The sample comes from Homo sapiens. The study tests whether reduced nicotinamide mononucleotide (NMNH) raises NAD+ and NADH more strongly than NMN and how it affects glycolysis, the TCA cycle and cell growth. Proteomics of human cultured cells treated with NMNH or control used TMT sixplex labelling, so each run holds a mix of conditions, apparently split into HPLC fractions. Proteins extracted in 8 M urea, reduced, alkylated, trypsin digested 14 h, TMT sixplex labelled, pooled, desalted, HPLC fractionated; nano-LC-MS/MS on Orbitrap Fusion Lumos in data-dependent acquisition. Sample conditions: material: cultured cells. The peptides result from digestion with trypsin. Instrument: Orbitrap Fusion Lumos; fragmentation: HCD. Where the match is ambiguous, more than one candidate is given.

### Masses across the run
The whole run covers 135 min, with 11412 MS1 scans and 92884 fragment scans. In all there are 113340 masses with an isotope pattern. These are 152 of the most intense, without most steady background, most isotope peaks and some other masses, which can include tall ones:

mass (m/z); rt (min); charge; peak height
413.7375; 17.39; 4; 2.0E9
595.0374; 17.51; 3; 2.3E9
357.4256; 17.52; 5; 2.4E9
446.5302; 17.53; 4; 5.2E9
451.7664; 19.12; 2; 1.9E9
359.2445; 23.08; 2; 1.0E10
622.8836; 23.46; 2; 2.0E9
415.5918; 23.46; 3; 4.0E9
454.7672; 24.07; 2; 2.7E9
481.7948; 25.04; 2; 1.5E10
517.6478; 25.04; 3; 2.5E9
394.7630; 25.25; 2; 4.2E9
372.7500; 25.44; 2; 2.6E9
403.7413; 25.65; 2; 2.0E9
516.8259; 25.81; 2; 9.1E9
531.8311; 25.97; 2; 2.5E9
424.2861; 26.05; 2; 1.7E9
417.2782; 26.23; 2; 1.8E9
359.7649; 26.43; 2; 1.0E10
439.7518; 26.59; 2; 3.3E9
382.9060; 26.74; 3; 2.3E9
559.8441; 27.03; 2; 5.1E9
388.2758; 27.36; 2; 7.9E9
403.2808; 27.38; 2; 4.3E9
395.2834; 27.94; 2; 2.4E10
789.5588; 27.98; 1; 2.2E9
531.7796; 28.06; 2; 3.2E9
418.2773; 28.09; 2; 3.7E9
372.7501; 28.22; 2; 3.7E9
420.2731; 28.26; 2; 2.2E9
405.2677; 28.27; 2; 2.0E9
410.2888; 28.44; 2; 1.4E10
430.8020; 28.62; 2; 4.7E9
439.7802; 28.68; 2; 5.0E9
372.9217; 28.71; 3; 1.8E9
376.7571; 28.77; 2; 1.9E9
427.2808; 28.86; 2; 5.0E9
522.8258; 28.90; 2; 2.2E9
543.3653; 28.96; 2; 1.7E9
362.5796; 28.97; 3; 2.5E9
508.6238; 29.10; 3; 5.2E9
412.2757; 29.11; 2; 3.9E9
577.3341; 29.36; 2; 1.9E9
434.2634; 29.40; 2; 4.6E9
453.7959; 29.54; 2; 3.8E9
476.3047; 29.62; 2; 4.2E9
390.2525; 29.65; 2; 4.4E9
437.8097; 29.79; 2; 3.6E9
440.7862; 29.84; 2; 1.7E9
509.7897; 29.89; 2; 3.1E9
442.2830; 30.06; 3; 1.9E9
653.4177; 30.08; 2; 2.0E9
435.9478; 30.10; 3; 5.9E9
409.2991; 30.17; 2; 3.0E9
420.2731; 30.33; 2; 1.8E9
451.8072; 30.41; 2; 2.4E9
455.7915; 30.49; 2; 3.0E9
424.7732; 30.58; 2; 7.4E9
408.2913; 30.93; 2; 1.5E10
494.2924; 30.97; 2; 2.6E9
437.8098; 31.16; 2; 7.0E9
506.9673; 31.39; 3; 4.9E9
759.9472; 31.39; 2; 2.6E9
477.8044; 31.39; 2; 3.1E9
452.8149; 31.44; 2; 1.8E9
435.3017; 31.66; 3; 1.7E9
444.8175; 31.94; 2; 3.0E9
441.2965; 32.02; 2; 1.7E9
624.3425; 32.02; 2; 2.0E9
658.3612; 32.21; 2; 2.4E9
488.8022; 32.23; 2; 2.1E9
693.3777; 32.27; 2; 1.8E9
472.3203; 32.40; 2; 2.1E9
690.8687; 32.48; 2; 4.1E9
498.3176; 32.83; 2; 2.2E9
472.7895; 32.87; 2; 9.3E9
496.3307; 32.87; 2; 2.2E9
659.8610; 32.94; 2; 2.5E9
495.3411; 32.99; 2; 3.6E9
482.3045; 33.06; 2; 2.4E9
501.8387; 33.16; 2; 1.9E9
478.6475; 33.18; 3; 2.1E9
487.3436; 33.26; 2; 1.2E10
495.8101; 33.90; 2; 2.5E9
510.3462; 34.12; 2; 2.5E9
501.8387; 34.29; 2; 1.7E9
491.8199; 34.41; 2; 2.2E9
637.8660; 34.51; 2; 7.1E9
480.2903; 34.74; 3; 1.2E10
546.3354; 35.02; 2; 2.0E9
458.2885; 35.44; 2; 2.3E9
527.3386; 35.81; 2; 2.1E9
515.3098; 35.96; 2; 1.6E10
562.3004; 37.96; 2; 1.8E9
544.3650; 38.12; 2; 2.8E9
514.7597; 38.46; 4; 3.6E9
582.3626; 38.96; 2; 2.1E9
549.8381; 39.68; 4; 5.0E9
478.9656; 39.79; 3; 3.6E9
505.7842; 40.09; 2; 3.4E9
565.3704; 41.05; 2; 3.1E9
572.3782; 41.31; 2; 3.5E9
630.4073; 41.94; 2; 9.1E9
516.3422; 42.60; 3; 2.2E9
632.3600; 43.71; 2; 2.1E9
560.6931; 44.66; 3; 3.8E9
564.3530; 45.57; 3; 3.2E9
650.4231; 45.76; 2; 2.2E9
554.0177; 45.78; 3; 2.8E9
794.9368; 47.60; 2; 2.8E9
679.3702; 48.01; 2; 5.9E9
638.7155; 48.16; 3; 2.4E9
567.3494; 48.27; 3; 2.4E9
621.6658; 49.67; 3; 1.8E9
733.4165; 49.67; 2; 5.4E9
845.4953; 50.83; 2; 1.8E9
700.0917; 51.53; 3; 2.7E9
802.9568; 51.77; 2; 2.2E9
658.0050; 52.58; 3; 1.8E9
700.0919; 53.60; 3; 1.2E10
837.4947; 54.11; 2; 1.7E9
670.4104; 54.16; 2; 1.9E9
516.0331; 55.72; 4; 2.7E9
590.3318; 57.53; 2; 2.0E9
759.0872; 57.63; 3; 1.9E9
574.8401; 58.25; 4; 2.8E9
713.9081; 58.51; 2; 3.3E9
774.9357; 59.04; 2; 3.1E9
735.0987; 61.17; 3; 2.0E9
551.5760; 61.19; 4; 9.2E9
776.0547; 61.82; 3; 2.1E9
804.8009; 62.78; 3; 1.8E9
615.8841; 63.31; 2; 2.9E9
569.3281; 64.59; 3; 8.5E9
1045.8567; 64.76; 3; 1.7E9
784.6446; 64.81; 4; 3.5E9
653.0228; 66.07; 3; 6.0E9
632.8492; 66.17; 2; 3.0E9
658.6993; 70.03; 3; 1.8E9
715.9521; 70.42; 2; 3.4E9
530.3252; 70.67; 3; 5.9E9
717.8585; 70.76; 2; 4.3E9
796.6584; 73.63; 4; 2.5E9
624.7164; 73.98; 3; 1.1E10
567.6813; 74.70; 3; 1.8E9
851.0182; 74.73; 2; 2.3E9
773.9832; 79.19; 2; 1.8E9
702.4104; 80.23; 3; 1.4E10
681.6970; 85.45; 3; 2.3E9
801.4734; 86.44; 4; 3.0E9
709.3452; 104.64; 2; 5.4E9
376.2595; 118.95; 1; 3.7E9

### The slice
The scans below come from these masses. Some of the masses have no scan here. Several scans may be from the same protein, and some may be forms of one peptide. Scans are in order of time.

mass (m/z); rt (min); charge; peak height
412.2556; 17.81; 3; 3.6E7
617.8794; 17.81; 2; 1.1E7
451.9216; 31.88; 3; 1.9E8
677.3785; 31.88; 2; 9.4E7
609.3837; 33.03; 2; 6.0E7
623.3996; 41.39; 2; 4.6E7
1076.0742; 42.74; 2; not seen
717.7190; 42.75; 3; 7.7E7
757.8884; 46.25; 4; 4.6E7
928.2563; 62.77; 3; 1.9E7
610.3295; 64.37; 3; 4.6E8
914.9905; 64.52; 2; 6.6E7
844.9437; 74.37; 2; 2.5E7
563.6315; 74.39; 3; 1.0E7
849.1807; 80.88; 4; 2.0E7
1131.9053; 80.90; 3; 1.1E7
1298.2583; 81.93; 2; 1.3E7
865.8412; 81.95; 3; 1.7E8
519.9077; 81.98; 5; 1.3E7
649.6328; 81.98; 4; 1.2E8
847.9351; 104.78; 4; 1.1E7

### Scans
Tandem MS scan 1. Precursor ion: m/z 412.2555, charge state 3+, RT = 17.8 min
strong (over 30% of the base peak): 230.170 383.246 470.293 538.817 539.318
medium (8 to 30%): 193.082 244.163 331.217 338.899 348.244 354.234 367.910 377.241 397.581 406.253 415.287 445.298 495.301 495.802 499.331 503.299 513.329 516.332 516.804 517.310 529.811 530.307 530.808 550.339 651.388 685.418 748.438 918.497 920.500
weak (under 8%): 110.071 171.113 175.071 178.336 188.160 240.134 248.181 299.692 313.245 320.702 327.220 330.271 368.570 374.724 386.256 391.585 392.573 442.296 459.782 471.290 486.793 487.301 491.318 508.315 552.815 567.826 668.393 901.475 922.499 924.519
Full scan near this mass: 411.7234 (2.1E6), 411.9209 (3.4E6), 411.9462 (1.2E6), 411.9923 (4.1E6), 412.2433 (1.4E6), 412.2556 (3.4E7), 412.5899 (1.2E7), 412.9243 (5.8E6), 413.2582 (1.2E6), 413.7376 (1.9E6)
Sequence: (tmt)-TRPTK(tmt)SS - secure
Protein: Large ribosomal subunit protein eL28 (RPL28, P46779)
Assignments: 175.071: y2-H2O; 193.082: y2; 230.170: tag ion; 244.163: b2 2+; 331.217: b1; 374.724: y5 2+; 406.253: p-H2O 3+; 470.293: b2-NH3; 513.329: b5-NH3 2+; 550.339: y3; 651.388: y4; 668.393: b4-NH3; 685.418: b4; 748.438: y5

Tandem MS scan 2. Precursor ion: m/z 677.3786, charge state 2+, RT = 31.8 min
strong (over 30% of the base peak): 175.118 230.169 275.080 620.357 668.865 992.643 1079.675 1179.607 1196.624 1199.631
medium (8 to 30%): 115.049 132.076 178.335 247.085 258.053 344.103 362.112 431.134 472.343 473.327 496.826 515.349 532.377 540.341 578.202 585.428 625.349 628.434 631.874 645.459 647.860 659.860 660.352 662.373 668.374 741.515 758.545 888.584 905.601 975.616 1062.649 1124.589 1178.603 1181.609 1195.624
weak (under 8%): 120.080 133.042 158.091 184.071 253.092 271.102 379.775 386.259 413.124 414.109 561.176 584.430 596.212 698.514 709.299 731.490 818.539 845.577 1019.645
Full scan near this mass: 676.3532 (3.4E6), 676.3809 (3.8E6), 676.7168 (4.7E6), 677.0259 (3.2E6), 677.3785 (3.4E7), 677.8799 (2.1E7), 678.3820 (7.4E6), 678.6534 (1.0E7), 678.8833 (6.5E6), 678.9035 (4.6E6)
Sequence: NC(cam)SSFLIK(tmt)R - secure
Protein: Large ribosomal subunit protein eL28 (RPL28, P46779)
Assignments: 120.080: immonium F; 133.042: immonium C(cam); 158.091: y1-NH3; 175.118: y1; 230.169: tag ion; 247.085: a2; 258.053: b2-NH3; 275.080: b2; 344.103: b3-H2O; 362.112: b3; 379.775: y4 2+; 431.134: b4-H2O; 496.826: y6 2+; 515.349: y2-NH3; 532.377: y2; 540.341: y7 2+; 578.202: b5-H2O; 584.430: int LIK(tmt); 596.212: b5; 620.357: y8 2+; 628.434: y3-NH3; 645.459: y3; 668.374: p-H2O 2+; 668.865: p-NH3 2+; 709.299: b6; 741.515: y4-NH3; 758.545: y4; 888.584: y5-NH3; 975.616: y6-NH3; 992.643: y6; 1062.649: y7-NH3; 1079.675: y7

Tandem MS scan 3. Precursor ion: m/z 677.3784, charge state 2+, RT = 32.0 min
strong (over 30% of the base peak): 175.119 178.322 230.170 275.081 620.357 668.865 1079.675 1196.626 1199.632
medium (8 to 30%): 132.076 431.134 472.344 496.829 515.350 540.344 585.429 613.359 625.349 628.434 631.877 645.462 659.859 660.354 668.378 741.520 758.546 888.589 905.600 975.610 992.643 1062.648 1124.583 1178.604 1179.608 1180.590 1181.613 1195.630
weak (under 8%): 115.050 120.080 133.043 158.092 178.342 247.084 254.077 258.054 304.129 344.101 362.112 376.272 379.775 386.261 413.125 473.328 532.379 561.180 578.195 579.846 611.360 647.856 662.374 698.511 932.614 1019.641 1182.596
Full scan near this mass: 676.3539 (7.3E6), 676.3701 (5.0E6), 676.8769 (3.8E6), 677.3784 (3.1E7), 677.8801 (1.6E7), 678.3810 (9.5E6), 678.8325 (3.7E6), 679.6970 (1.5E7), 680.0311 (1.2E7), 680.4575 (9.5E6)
Same precursor as scan 2 and at about the same time. Shared peaks include scan 2's y3, y4, y4 2+, y6, y6 2+, y7, y7 2+ and y8 2+.
Sequence: NC(cam)SSFLIK(tmt)R - secure
Protein: Large ribosomal subunit protein eL28 (RPL28, P46779)
Assignments: 120.080: immonium F; 133.043: immonium C(cam); 158.092: y1-NH3; 175.119: y1; 230.170: tag ion; 247.084: a2; 258.054: b2-NH3; 275.081: b2; 344.101: b3-H2O; 362.112: b3; 379.775: y4 2+; 431.134: b4-H2O; 496.829: y6 2+; 515.350: y2-NH3; 532.379: y2; 540.344: y7 2+; 578.195: b5-H2O; 620.357: y8 2+; 628.434: y3-NH3; 645.462: y3; 668.378: p-H2O 2+; 668.865: p-NH3 2+; 741.520: y4-NH3; 758.546: y4; 888.589: y5-NH3; 905.600: y5; 975.610: y6-NH3; 992.643: y6; 1062.648: y7-NH3; 1079.675: y7

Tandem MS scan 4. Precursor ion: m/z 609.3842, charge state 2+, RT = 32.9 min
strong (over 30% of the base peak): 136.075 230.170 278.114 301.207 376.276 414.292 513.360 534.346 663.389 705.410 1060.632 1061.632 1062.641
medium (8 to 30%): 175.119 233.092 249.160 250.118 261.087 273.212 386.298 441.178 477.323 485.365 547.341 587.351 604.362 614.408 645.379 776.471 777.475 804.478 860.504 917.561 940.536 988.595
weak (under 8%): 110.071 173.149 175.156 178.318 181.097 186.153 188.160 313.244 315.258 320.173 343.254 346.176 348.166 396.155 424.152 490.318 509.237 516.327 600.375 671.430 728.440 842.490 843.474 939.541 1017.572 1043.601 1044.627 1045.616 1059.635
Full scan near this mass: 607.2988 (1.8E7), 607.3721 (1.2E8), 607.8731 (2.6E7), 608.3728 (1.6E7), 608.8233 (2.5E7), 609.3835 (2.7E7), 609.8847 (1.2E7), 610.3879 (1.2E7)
Sequence: (tmt)-ALVTGGNK(tmt) - secure
Protein: Carbonyl reductase [NADPH] 1 (CBR1, P16152)
Assignments: 230.170: tag ion; 273.212: a1; 301.207: b1; 376.276: y1; 386.298: a2; 414.292: b2; 485.365: a3; 490.318: y2; 513.360: b3; 547.341: y3; 600.375: p-H2O 2+; 604.362: y4; 614.408: b4; 671.430: b5; 705.410: y5; 804.478: y6; 842.490: b7; 917.561: y7

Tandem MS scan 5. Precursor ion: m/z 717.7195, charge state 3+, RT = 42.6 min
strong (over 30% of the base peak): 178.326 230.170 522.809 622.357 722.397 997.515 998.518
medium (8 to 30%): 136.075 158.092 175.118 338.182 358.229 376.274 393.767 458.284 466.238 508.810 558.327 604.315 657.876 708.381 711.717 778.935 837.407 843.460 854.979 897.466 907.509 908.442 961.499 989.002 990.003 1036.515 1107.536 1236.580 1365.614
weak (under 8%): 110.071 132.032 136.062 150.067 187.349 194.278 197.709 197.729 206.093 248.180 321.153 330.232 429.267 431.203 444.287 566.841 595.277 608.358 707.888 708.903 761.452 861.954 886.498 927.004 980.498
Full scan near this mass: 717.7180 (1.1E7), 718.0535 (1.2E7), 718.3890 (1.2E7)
Sequence: (tmt)-QAK(tmt)EEAQAEIEQYR - secure
Protein: V-type proton ATPase subunit G 1 (ATP6V1G1, O75348)
Assignments: 136.075: immonium Y; 158.092: y1-NH3; 175.118: y1; 230.170: tag ion; 321.153: y2-NH3; 330.232: a1; 338.182: y2; 358.229: b1; 393.767: b3 2+; 429.267: b2; 458.284: b4 2+; 466.238: y3; 522.809: b5 2+; 558.327: b6 2+; 595.277: y4; 622.357: b7 2+; 657.876: b8 2+; 708.381: y5; 711.717: p-H2O 3+; 722.397: b9 2+; 778.935: b10 2+; 837.407: y6; 843.460: b11 2+; 861.954: y12 2+; 897.466: y13 2+; 908.442: y7; 980.498: b13-NH3 2+; 989.002: b13 2+; 1036.515: y8; 1107.536: y9; 1236.580: y10; 1365.614: y11

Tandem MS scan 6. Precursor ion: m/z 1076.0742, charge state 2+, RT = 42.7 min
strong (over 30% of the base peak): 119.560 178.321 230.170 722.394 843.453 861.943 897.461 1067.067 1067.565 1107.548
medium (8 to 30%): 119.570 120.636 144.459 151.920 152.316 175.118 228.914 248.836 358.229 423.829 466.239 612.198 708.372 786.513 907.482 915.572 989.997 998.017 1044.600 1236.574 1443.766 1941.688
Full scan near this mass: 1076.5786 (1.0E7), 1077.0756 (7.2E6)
The same neutral mass as scan 5, at another charge and at about the same time. Shared peaks include scan 5's b11 2+, y1, y3, y5, y9, y10, y12 2+ and y13 2+.
Sequence: (tmt)-QAK(tmt)EEAQAEIEQYR - secure
Protein: V-type proton ATPase subunit G 1 (ATP6V1G1, O75348)
Assignments: 175.118: y1; 230.170: tag ion; 358.229: b1; 466.239: y3; 708.372: y5; 722.394: b9 2+; 786.513: b3; 843.453: b11 2+; 861.943: y12 2+; 897.461: y13 2+; 907.482: b12 2+; 915.572: b4; 1044.600: b5; 1067.067: p-H2O 2+; 1067.565: p-NH3 2+; 1107.548: y9; 1236.574: y10; 1443.766: b9

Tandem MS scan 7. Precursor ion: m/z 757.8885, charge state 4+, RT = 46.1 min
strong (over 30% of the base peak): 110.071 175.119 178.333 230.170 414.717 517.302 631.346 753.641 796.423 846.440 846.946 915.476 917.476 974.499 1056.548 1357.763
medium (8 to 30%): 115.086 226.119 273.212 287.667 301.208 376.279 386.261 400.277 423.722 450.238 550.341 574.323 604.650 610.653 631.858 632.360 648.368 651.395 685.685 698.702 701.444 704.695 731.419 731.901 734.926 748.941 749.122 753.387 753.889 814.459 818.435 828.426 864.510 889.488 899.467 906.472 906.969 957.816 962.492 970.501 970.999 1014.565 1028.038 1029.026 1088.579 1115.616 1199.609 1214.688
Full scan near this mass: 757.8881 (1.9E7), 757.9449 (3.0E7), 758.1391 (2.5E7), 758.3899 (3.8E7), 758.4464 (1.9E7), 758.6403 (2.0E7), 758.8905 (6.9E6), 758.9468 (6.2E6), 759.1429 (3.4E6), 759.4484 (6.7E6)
Sequence: (tmt)-GVMGGQSAGPQHTEAETIQK(tmt)LC(cam)DR - secure
Protein: General vesicular transport factor p115 (USO1, O60763)
Assignments: 110.071: immonium H; 175.119: y1; 226.119: int PQ; 230.170: tag ion; 386.261: b2; 517.302: b3; 574.323: b4; 610.653: y13 3+; 631.346: b5; 631.858: y8 2+; 632.360: y8 2+ 13C; 685.685: y15 3+; 704.695: y16 3+; 731.901: y10 2+; 753.387: p-H2O 4+; 753.641: p-NH3 4+; 753.889: p-NH3 4+ 13C; 796.423: y11 2+; 828.426: b7-H2O; 846.440: b7; 846.946: y12 2+; 899.467: b8-H2O; 906.472: y13-H2O 2+; 906.969: y13-NH3 2+; 915.476: y13 2+; 917.476: b8; 970.501: y14-H2O 2+; 970.999: y14-NH3 2+; 974.499: b9; 1028.038: y15 2+; 1056.548: y16 2+; 1199.609: b11

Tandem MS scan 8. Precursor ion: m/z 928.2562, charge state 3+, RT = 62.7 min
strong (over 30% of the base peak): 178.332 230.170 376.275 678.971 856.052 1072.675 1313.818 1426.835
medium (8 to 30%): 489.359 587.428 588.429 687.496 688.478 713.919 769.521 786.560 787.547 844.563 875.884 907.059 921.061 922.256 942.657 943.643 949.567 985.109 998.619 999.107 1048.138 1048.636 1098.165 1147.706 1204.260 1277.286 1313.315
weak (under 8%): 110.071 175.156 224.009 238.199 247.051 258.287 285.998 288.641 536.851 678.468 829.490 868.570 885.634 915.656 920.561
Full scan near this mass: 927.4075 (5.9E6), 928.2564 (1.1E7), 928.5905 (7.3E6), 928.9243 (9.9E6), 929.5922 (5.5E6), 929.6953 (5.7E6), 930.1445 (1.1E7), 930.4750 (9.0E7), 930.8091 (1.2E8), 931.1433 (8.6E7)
Sequence: (tmt)-K(tmt)TVGVEPAADGK(tmt)GVVVVIK(tmt) - secure
Protein: Large ribosomal subunit protein eL28 (RPL28, P46779)
Assignments: 230.170: tag ion; 376.275: y1; 489.359: y2; 536.851: b6 2+; 587.428: b1; 588.429: y3; 678.971: y9 2+; 687.496: y4; 688.478: b2; 713.919: b10 2+; 769.521: b3-H2O; 786.560: y5; 787.547: b3; 844.563: b4; 856.052: y13 2+; 885.634: y6; 920.561: y14 2+; 921.061: b12 2+; 922.256: p-H2O 3+; 942.657: y7; 943.643: b5; 949.567: b13 2+; 998.619: y16 2+; 999.107: b14 2+; 1048.138: y17 2+; 1048.636: b15 2+; 1072.675: b6; 1098.165: b16 2+; 1147.706: b17 2+; 1204.260: b18 2+; 1426.835: b10

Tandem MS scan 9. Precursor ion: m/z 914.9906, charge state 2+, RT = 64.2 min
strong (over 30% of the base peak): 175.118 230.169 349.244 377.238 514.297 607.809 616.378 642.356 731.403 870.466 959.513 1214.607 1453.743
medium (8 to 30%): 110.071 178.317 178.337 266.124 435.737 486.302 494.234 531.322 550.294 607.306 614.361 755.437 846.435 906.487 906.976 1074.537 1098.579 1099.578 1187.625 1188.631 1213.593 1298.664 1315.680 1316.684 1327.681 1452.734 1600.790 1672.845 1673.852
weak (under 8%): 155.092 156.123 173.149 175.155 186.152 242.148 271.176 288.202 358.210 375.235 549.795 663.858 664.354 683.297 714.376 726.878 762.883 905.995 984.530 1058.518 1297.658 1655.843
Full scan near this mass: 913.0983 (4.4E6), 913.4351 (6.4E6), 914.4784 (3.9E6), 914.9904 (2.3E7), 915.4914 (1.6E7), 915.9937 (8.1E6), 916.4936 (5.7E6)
Sequence: (tmt)-FHQLDIDDLQSIR - secure
Protein: Carbonyl reductase [NADPH] 1 (CBR1, P16152) (or a close relative)
Assignments: 110.071: immonium H; 175.118: y1; 230.169: tag ion; 242.148: int QL; 266.124: int HQ; 271.176: y2-NH3; 288.202: y2; 349.244: a1; 358.210: y3-NH3; 375.235: y3; 377.238: b1; 486.302: a2; 494.234: int HQLD; 514.297: b2; 549.795: b7 2+; 550.294: b7 2+ 13C; 607.306: b8 2+; 607.809: b8 2+ 13C; 614.361: a3; 616.378: y5; 642.356: b3; 714.376: y6-NH3; 726.878: y12 2+; 731.403: y6; 755.437: b4; 762.883: b11-NH3 2+; 846.435: y7; 870.466: b5; 905.995: p-H2O 2+; 906.487: p-NH3 2+; 959.513: y8; 1074.537: y9; 1098.579: b7; 1099.578: b7 13C; 1187.625: y10; 1188.631: y10 13C; 1213.593: b8; 1297.658: y11-H2O; 1298.664: y11-NH3; 1315.680: y11; 1452.734: y12; 1453.743: y12 13C

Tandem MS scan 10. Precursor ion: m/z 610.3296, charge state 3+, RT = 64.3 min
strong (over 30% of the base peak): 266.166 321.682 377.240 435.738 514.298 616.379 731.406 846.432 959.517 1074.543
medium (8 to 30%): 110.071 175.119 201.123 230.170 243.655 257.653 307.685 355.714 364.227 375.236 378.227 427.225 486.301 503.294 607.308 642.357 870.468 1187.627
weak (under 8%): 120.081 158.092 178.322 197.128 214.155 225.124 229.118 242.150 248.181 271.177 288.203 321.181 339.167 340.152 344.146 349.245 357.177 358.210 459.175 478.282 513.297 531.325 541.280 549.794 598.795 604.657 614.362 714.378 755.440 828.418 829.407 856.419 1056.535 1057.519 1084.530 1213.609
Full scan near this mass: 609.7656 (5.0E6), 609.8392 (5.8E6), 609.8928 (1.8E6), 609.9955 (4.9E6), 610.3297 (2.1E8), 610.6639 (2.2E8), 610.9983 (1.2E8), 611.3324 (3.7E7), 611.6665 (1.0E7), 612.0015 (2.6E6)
Same neutral mass as scan 9, at another charge and at about the same time. Recurring here: that scan's y2, y3, y5, y6, y7, y8, y9 and y10.
Sequence: (tmt)-FHQLDIDDLQSIR - secure
Protein: Carbonyl reductase [NADPH] 1 (CBR1, P16152) (or a close relative)
Assignments: 110.071: immonium H; 120.081: immonium F; 158.092: y1-NH3; 175.119: y1; 201.123: int SI; 214.155: int QL-CO; 229.118: int LD; 230.170: tag ion; 242.150: int QL; 257.653: b2 2+; 271.177: y2-NH3; 288.203: y2; 321.682: b3 2+; 344.146: int DID; 349.245: a1; 357.177: int QLD; 358.210: y3-NH3; 375.236: y3; 377.240: b1; 378.227: b4 2+; 427.225: b5-NH3 2+; 435.738: b5 2+; 459.175: int DIDD; 486.301: a2; 503.294: y4; 514.298: b2; 541.280: b7-NH3 2+; 549.794: b7 2+; 598.795: b8-NH3 2+; 604.657: p-NH3 3+; 607.308: b8 2+; 614.362: a3; 616.379: y5; 642.357: b3; 714.378: y6-NH3; 731.406: y6; 755.440: b4; 828.418: y7-H2O; 829.407: y7-NH3; 846.432: y7; 870.468: b5; 959.517: y8; 1056.535: y9-H2O; 1057.519: y9-NH3; 1074.543: y9; 1187.627: y10; 1213.609: b8

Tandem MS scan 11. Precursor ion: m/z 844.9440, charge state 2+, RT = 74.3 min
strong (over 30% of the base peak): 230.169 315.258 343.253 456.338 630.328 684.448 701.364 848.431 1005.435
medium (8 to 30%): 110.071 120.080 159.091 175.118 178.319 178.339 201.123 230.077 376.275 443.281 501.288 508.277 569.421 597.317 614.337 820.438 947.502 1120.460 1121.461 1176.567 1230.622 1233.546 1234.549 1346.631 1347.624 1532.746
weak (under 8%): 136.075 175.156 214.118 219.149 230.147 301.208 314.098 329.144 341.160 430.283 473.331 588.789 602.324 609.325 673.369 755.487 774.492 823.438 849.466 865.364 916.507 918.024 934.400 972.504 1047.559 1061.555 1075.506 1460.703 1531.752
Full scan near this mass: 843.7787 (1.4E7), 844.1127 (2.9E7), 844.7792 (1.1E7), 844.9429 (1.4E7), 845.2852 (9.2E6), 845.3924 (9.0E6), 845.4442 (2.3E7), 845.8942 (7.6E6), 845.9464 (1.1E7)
Sequence: (tmt)-ILLN(deam)AC(cam)C(cam)PGWVR - secure
Protein: Carbonyl reductase [NADPH] 1 (CBR1, P16152)
Assignments: 159.091: immonium W; 175.118: y1; 230.169: tag ion; 315.258: a1; 341.160: int PGW; 343.253: b1; 456.338: b2; 569.421: b3; 597.317: y5-NH3; 614.337: y5; 684.448: b4; 755.487: b5; 934.400: y7; 1005.435: y8; 1120.460: y9; 1121.461: y9 13C; 1233.546: y10; 1234.549: y10 13C; 1346.631: y11

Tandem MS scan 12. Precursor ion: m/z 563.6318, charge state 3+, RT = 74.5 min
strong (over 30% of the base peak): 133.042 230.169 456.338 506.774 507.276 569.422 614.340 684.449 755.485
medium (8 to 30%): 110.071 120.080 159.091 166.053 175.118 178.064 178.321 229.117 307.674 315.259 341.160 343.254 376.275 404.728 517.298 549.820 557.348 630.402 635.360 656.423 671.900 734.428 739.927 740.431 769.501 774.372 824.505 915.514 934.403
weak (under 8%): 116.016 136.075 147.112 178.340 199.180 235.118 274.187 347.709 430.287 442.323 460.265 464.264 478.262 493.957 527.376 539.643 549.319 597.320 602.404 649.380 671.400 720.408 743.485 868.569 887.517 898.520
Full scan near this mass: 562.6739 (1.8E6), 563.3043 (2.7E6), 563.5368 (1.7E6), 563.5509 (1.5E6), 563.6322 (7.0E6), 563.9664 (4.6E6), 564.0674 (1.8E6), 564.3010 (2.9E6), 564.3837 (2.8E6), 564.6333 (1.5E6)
The same neutral mass as scan 11, at another charge and at about the same time. Recurring here: that scan's b1, b2, b3, b4, b5, y1, y5 and y7.
Sequence: (tmt)-ILLN(deam)AC(cam)C(cam)PGWVR - secure
Protein: Carbonyl reductase [NADPH] 1 (CBR1, P16152)
Assignments: 133.042: immonium C(cam); 159.091: immonium W; 175.118: y1; 229.117: int LN(deam); 230.169: tag ion; 274.187: y2; 307.674: y5 2+; 315.259: a1; 341.160: int PGW; 343.254: b1; 456.338: b2; 460.265: y3; 569.422: b3; 597.320: y5-NH3; 614.340: y5; 684.449: b4; 755.485: b5; 774.372: y6; 887.517: a6; 915.514: b6; 934.403: y7

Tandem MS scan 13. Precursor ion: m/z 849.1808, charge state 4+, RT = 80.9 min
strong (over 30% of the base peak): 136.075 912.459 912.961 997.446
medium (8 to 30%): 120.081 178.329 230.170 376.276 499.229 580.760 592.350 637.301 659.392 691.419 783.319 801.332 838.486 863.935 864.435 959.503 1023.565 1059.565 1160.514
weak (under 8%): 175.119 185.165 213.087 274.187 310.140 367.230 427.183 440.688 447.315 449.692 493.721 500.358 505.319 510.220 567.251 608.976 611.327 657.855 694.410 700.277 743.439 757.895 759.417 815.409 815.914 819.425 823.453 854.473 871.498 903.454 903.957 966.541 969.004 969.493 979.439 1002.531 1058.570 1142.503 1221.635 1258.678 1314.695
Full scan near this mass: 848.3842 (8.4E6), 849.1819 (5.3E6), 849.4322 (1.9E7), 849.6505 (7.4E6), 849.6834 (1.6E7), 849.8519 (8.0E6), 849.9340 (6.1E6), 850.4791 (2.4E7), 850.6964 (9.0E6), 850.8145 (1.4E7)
Sequence: SPEEGAETPVYLALLPPDAEGPHGQFVSEK(tmt) - secure
Protein: Carbonyl reductase [NADPH] 1 (CBR1, P16152)
Assignments: 120.081: immonium F; 136.075: immonium Y; 213.087: int PD; 230.170: tag ion; 310.140: int PPD; 376.276: y1; 505.319: y2; 510.220: int PPDAE; 592.350: y3; 657.855: y10 2+; 691.419: y4; 700.277: b7; 757.895: y12 2+; 783.319: b8-H2O; 801.332: b8; 815.409: y13 2+; 815.914: y13 2+ 13C; 838.486: y5; 863.935: y14 2+; 864.435: y14 2+ 13C; 903.454: y15-H2O 2+; 903.957: y15-NH3 2+; 912.459: y15 2+; 912.961: y15 2+ 13C; 966.541: y6; 969.004: y16 2+; 979.439: b10-H2O; 997.446: b10; 1023.565: y7; 1142.503: b11-H2O; 1160.514: b11; 1314.695: y10

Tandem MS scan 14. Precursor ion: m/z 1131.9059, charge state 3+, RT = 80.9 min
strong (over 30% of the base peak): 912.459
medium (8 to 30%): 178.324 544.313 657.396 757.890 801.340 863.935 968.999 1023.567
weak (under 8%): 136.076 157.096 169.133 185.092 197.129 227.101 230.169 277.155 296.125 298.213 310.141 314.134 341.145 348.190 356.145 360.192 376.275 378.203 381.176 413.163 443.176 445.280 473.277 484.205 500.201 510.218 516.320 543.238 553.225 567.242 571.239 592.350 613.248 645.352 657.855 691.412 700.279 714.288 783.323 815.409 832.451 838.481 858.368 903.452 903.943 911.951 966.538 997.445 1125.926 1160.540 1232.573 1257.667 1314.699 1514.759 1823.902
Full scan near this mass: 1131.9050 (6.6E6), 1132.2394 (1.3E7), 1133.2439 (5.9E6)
The same neutral mass as scan 13, at another charge and at about the same time. The peaks in common include scan 13's y7, y10, y10 2+, y12 2+, y13 2+, y14 2+, y15 2+ and y16 2+.
Sequence: SPEEGAETPVYLALLPPDAEGPHGQFVSEK(tmt) - secure
Protein: Carbonyl reductase [NADPH] 1 (CBR1, P16152)
Assignments: 136.076: immonium Y; 157.096: a2; 169.133: int PV-CO; 185.092: b2; 197.129: int PV; 227.101: int PE; 230.169: tag ion; 277.155: int YL; 296.125: b3-H2O; 298.213: int LAL; 310.141: int PPD; 314.134: b3; 348.190: int YLA; 356.145: int PEE; 360.192: int PVY; 376.275: y1; 381.176: int PPDA; 413.163: int PEEG; 443.176: b4; 473.277: int PVYL; 484.205: int PEEGA; 500.201: b5; 510.218: int PPDAE; 543.238: a6; 544.313: int PVYLA; 553.225: b6-H2O; 567.242: int PPDAEG; 571.239: b6; 592.350: y3; 613.248: int PEEGAE; 657.396: int PVYLAL; 657.855: y10 2+; 691.412: y4; 700.279: b7; 757.890: y12 2+; 783.323: b8-H2O; 801.340: b8; 815.409: y13 2+; 838.481: y5; 863.935: y14 2+; 903.452: y15-H2O 2+; 903.943: y15-NH3 2+; 912.459: y15 2+; 966.538: y6; 968.999: y16 2+; 997.445: b10; 1023.567: y7; 1257.667: y9; 1314.699: y10; 1514.759: y12; 1823.902: y15

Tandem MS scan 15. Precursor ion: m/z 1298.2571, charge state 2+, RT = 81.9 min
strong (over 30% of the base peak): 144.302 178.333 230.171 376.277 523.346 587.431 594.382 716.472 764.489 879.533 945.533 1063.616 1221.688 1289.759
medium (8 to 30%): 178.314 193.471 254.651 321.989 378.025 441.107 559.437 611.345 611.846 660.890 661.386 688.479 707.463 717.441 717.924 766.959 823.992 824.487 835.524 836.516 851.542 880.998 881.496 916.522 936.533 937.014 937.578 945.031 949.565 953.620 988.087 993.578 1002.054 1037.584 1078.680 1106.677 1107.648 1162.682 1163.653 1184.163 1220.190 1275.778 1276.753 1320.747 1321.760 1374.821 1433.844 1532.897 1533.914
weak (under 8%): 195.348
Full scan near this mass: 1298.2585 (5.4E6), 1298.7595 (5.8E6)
Sequence: (tmt)-K(tmt)EYGGLDVLVNNAGIAFK(tmt) - secure
Protein: Carbonyl reductase [NADPH] 1 (CBR1, P16152)
Assignments: 230.171: tag ion; 376.277: y1; 523.346: y2; 559.437: a1; 587.431: b1; 594.382: y3; 688.479: a2; 707.463: y4; 716.472: b2; 764.489: y5; 766.959: b10 2+; 823.992: b11 2+; 824.487: b11 2+ 13C; 835.524: y6; 851.542: a3; 879.533: b3; 880.998: b12 2+; 881.496: b12 2+ 13C; 916.522: b13 2+; 945.031: b14 2+; 949.565: y7; 993.578: b5; 1063.616: y8; 1106.677: b6; 1162.682: y9; 1221.688: b7; 1275.778: y10; 1289.759: p-NH3 2+; 1320.747: b8; 1321.760: b8 13C; 1374.821: y11; 1433.844: b9; 1532.897: b10

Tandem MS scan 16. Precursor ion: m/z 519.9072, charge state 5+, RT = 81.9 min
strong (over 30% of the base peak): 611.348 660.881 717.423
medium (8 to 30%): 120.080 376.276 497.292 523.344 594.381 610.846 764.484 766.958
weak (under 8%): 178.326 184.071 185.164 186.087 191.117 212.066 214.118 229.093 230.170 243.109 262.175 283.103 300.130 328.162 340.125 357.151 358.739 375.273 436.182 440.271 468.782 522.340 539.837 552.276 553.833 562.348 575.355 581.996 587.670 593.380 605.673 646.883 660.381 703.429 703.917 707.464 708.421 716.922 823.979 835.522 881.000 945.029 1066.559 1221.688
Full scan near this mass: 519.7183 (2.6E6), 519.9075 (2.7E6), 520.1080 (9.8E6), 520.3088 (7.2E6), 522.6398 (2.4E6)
Same neutral mass as scan 15, at another charge and at about the same time. The peaks in common include scan 15's b12 2+, b14 2+, y1, y2, y3, y4, y5 and y6.
Sequence: (tmt)-K(tmt)EYGGLDVLVNNAGIAFK(tmt) - secure
Protein: Carbonyl reductase [NADPH] 1 (CBR1, P16152)
Assignments: 120.080: immonium F; 186.087: int NA; 214.118: int VN; 229.093: int NN; 230.170: tag ion; 243.109: int NAG; 262.175: y2 2+; 300.130: int NNA; 328.162: int VNN; 357.151: int NNAG; 358.739: b2 2+; 376.276: y1; 440.271: b3 2+; 468.782: b4 2+; 497.292: b5 2+; 523.344: y2; 553.833: b6 2+; 594.381: y3; 611.348: b7 2+; 660.881: b8 2+; 707.464: y4; 708.421: b9-H2O 2+; 717.423: b9 2+; 764.484: y5; 766.958: b10 2+; 823.979: b11 2+; 835.522: y6; 881.000: b12 2+; 945.029: b14 2+; 1221.688: b7

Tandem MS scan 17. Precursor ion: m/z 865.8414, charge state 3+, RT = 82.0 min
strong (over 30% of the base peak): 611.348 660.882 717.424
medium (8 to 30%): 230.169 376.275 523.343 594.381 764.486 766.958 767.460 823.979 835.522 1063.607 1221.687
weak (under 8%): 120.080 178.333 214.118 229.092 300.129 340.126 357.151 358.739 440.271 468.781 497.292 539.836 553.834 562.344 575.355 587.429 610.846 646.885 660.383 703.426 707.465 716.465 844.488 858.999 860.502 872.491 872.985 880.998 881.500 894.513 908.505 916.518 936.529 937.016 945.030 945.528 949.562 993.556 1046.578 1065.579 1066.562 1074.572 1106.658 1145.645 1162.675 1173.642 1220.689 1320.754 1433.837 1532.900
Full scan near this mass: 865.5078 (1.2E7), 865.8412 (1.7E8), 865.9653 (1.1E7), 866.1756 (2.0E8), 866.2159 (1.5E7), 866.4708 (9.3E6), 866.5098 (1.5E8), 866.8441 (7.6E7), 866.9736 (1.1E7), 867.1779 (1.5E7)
Same neutral mass as scan 15, at another charge and at about the same time. Shared peaks include scan 15's y2, y3, y4, y5, y6, y7, y8 and y9.
Sequence: (tmt)-K(tmt)EYGGLDVLVNNAGIAFK(tmt) - secure
Protein: Carbonyl reductase [NADPH] 1 (CBR1, P16152)
Assignments: 120.080: immonium F; 214.118: int VN; 229.092: int NN; 230.169: tag ion; 300.129: int NNA; 357.151: int NNAG; 358.739: b2 2+; 376.275: y1; 440.271: b3 2+; 468.781: b4 2+; 497.292: b5 2+; 523.343: y2; 553.834: b6 2+; 587.429: b1; 594.381: y3; 611.348: b7 2+; 660.882: b8 2+; 707.465: y4; 716.465: b2; 717.424: b9 2+; 764.486: y5; 766.958: b10 2+; 767.460: b10 2+ 13C; 823.979: b11 2+; 835.522: y6; 858.999: y15 2+; 872.491: b12-NH3 2+; 872.985: b12-NH3 2+ 13C; 880.998: b12 2+; 881.500: b12 2+ 13C; 916.518: b13 2+; 945.030: b14 2+; 945.528: b14 2+ 13C; 949.562: y7; 1046.578: y8-NH3; 1063.607: y8; 1106.658: b6; 1145.645: y9-NH3; 1162.675: y9; 1221.687: b7; 1320.754: b8; 1433.837: b9; 1532.900: b10

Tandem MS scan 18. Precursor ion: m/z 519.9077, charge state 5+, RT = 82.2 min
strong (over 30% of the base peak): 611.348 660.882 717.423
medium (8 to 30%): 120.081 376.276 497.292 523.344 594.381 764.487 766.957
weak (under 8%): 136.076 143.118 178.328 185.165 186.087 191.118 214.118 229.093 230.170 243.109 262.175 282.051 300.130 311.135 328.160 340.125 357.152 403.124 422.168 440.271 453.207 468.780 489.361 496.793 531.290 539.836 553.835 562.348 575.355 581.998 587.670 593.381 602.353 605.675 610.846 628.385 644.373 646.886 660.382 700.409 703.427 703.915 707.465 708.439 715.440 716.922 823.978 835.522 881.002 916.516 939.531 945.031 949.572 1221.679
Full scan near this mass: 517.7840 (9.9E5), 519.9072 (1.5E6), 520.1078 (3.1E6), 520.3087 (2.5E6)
The same neutral mass as scan 17, in a different charge state and at about the same time. Recurring here: that scan's b14 2+, y1, y2, y3, y4, y5, y6 and y7.
Sequence: (tmt)-K(tmt)EYGGLDVLVNNAGIAFK(tmt) - secure
Protein: Carbonyl reductase [NADPH] 1 (CBR1, P16152)
Assignments: 120.081: immonium F; 136.076: immonium Y; 186.087: int NA; 214.118: int VN; 229.093: int NN; 230.170: tag ion; 243.109: int NAG; 262.175: y2 2+; 300.130: int NNA; 328.160: int VNN; 357.152: int NNAG; 376.276: y1; 440.271: b3 2+; 468.780: b4 2+; 497.292: b5 2+; 523.344: y2; 553.835: b6 2+; 594.381: y3; 611.348: b7 2+; 660.882: b8 2+; 707.465: y4; 717.423: b9 2+; 764.487: y5; 766.957: b10 2+; 823.978: b11 2+; 835.522: y6; 881.002: b12 2+; 916.516: b13 2+; 945.031: b14 2+; 949.572: y7; 1221.679: b7

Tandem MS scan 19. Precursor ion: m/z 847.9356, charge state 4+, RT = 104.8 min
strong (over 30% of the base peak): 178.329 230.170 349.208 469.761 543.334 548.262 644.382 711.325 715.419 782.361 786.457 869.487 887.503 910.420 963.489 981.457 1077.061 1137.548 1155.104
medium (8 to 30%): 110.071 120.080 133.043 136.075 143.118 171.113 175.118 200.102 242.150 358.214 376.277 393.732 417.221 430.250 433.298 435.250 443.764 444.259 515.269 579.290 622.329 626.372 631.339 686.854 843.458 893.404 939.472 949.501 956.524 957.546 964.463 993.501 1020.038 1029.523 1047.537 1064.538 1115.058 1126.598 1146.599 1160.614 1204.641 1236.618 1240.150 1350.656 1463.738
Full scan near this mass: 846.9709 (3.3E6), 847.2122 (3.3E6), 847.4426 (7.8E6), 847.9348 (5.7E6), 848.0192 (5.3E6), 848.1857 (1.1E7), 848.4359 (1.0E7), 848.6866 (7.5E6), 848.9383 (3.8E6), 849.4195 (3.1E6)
Sequence: (tmt)-EAITAATC(cam)LTEALVDHLNVGVAQAYMNQR - secure
Protein: Biogenesis of lysosome-related organelles complex 1 subunit 1 (BLOC1S1, P78537)
Assignments: 110.071: immonium H; 133.043: immonium C(cam); 136.075: immonium Y; 143.118: int VA-CO; 171.113: int VA; 175.118: y1; 200.102: int AQ; 230.170: tag ion; 417.221: y3; 430.250: b2; 543.334: b3; 548.262: y4; 626.372: b4-H2O; 644.382: b4; 711.325: y5; 715.419: b5; 782.361: y6; 786.457: b6; 869.487: b7-H2O; 887.503: b7; 910.420: y7; 963.489: b16 2+; 981.457: y8; 1020.038: b17 2+; 1029.523: b8-H2O; 1047.537: b8; 1064.538: y19 2+; 1077.061: b18 2+; 1115.058: y20 2+; 1126.598: b19 2+; 1137.548: y10; 1146.599: b20-NH3 2+; 1155.104: b20 2+; 1160.614: b9; 1204.641: b21 2+; 1236.618: y11; 1240.150: b22 2+; 1350.656: y12; 1463.738: y13

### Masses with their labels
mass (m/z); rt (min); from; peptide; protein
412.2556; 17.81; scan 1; (tmt)-TRPTK(tmt)SS; RPL28
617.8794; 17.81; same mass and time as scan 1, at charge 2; (tmt)-TRPTK(tmt)SS; RPL28
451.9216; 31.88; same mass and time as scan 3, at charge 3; NC(cam)SSFLIK(tmt)R; RPL28
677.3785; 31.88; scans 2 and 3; NC(cam)SSFLIK(tmt)R; RPL28
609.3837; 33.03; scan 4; (tmt)-ALVTGGNK(tmt); CBR1
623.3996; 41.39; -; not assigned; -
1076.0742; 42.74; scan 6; (tmt)-QAK(tmt)EEAQAEIEQYR; ATP6V1G1
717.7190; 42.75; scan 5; (tmt)-QAK(tmt)EEAQAEIEQYR; ATP6V1G1
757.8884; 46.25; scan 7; (tmt)-GVMGGQSAGPQHTEAETIQK(tmt)LC(cam)DR; USO1
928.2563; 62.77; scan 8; (tmt)-K(tmt)TVGVEPAADGK(tmt)GVVVVIK(tmt); RPL28
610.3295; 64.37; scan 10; (tmt)-FHQLDIDDLQSIR; CBR1 (or a close relative)
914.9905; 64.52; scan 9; (tmt)-FHQLDIDDLQSIR; CBR1 (or a close relative)
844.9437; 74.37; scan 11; (tmt)-ILLN(deam)AC(cam)C(cam)PGWVR; CBR1
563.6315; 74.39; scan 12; (tmt)-ILLN(deam)AC(cam)C(cam)PGWVR; CBR1
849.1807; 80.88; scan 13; SPEEGAETPVYLALLPPDAEGPHGQFVSEK(tmt); CBR1
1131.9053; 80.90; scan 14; SPEEGAETPVYLALLPPDAEGPHGQFVSEK(tmt); CBR1
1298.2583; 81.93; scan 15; (tmt)-K(tmt)EYGGLDVLVNNAGIAFK(tmt); CBR1
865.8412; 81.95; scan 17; (tmt)-K(tmt)EYGGLDVLVNNAGIAFK(tmt); CBR1
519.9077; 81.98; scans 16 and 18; (tmt)-K(tmt)EYGGLDVLVNNAGIAFK(tmt); CBR1
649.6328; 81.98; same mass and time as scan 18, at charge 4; (tmt)-K(tmt)EYGGLDVLVNNAGIAFK(tmt); CBR1
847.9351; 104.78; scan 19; (tmt)-EAITAATC(cam)LTEALVDHLNVGVAQAYMNQR; BLOC1S1

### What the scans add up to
- Scans 1, 2, 3 and 8: 3 peptides of Large ribosomal subunit protein eL28 (RPL28, P46779). These scans cover residues 12-20, 47-65 and 131-137 of its 137 residues.
- Scans 4, 9, 10, 11, 12, 13, 14, 15, 16, 17 and 18: 5 peptides of Carbonyl reductase [NADPH] 1 (CBR1, P16152). These scans cover residues 8-15, 59-71, 79-96, 221-232 and 243-272 of its 277 residues. 1 of the peptides could also come from a close relative.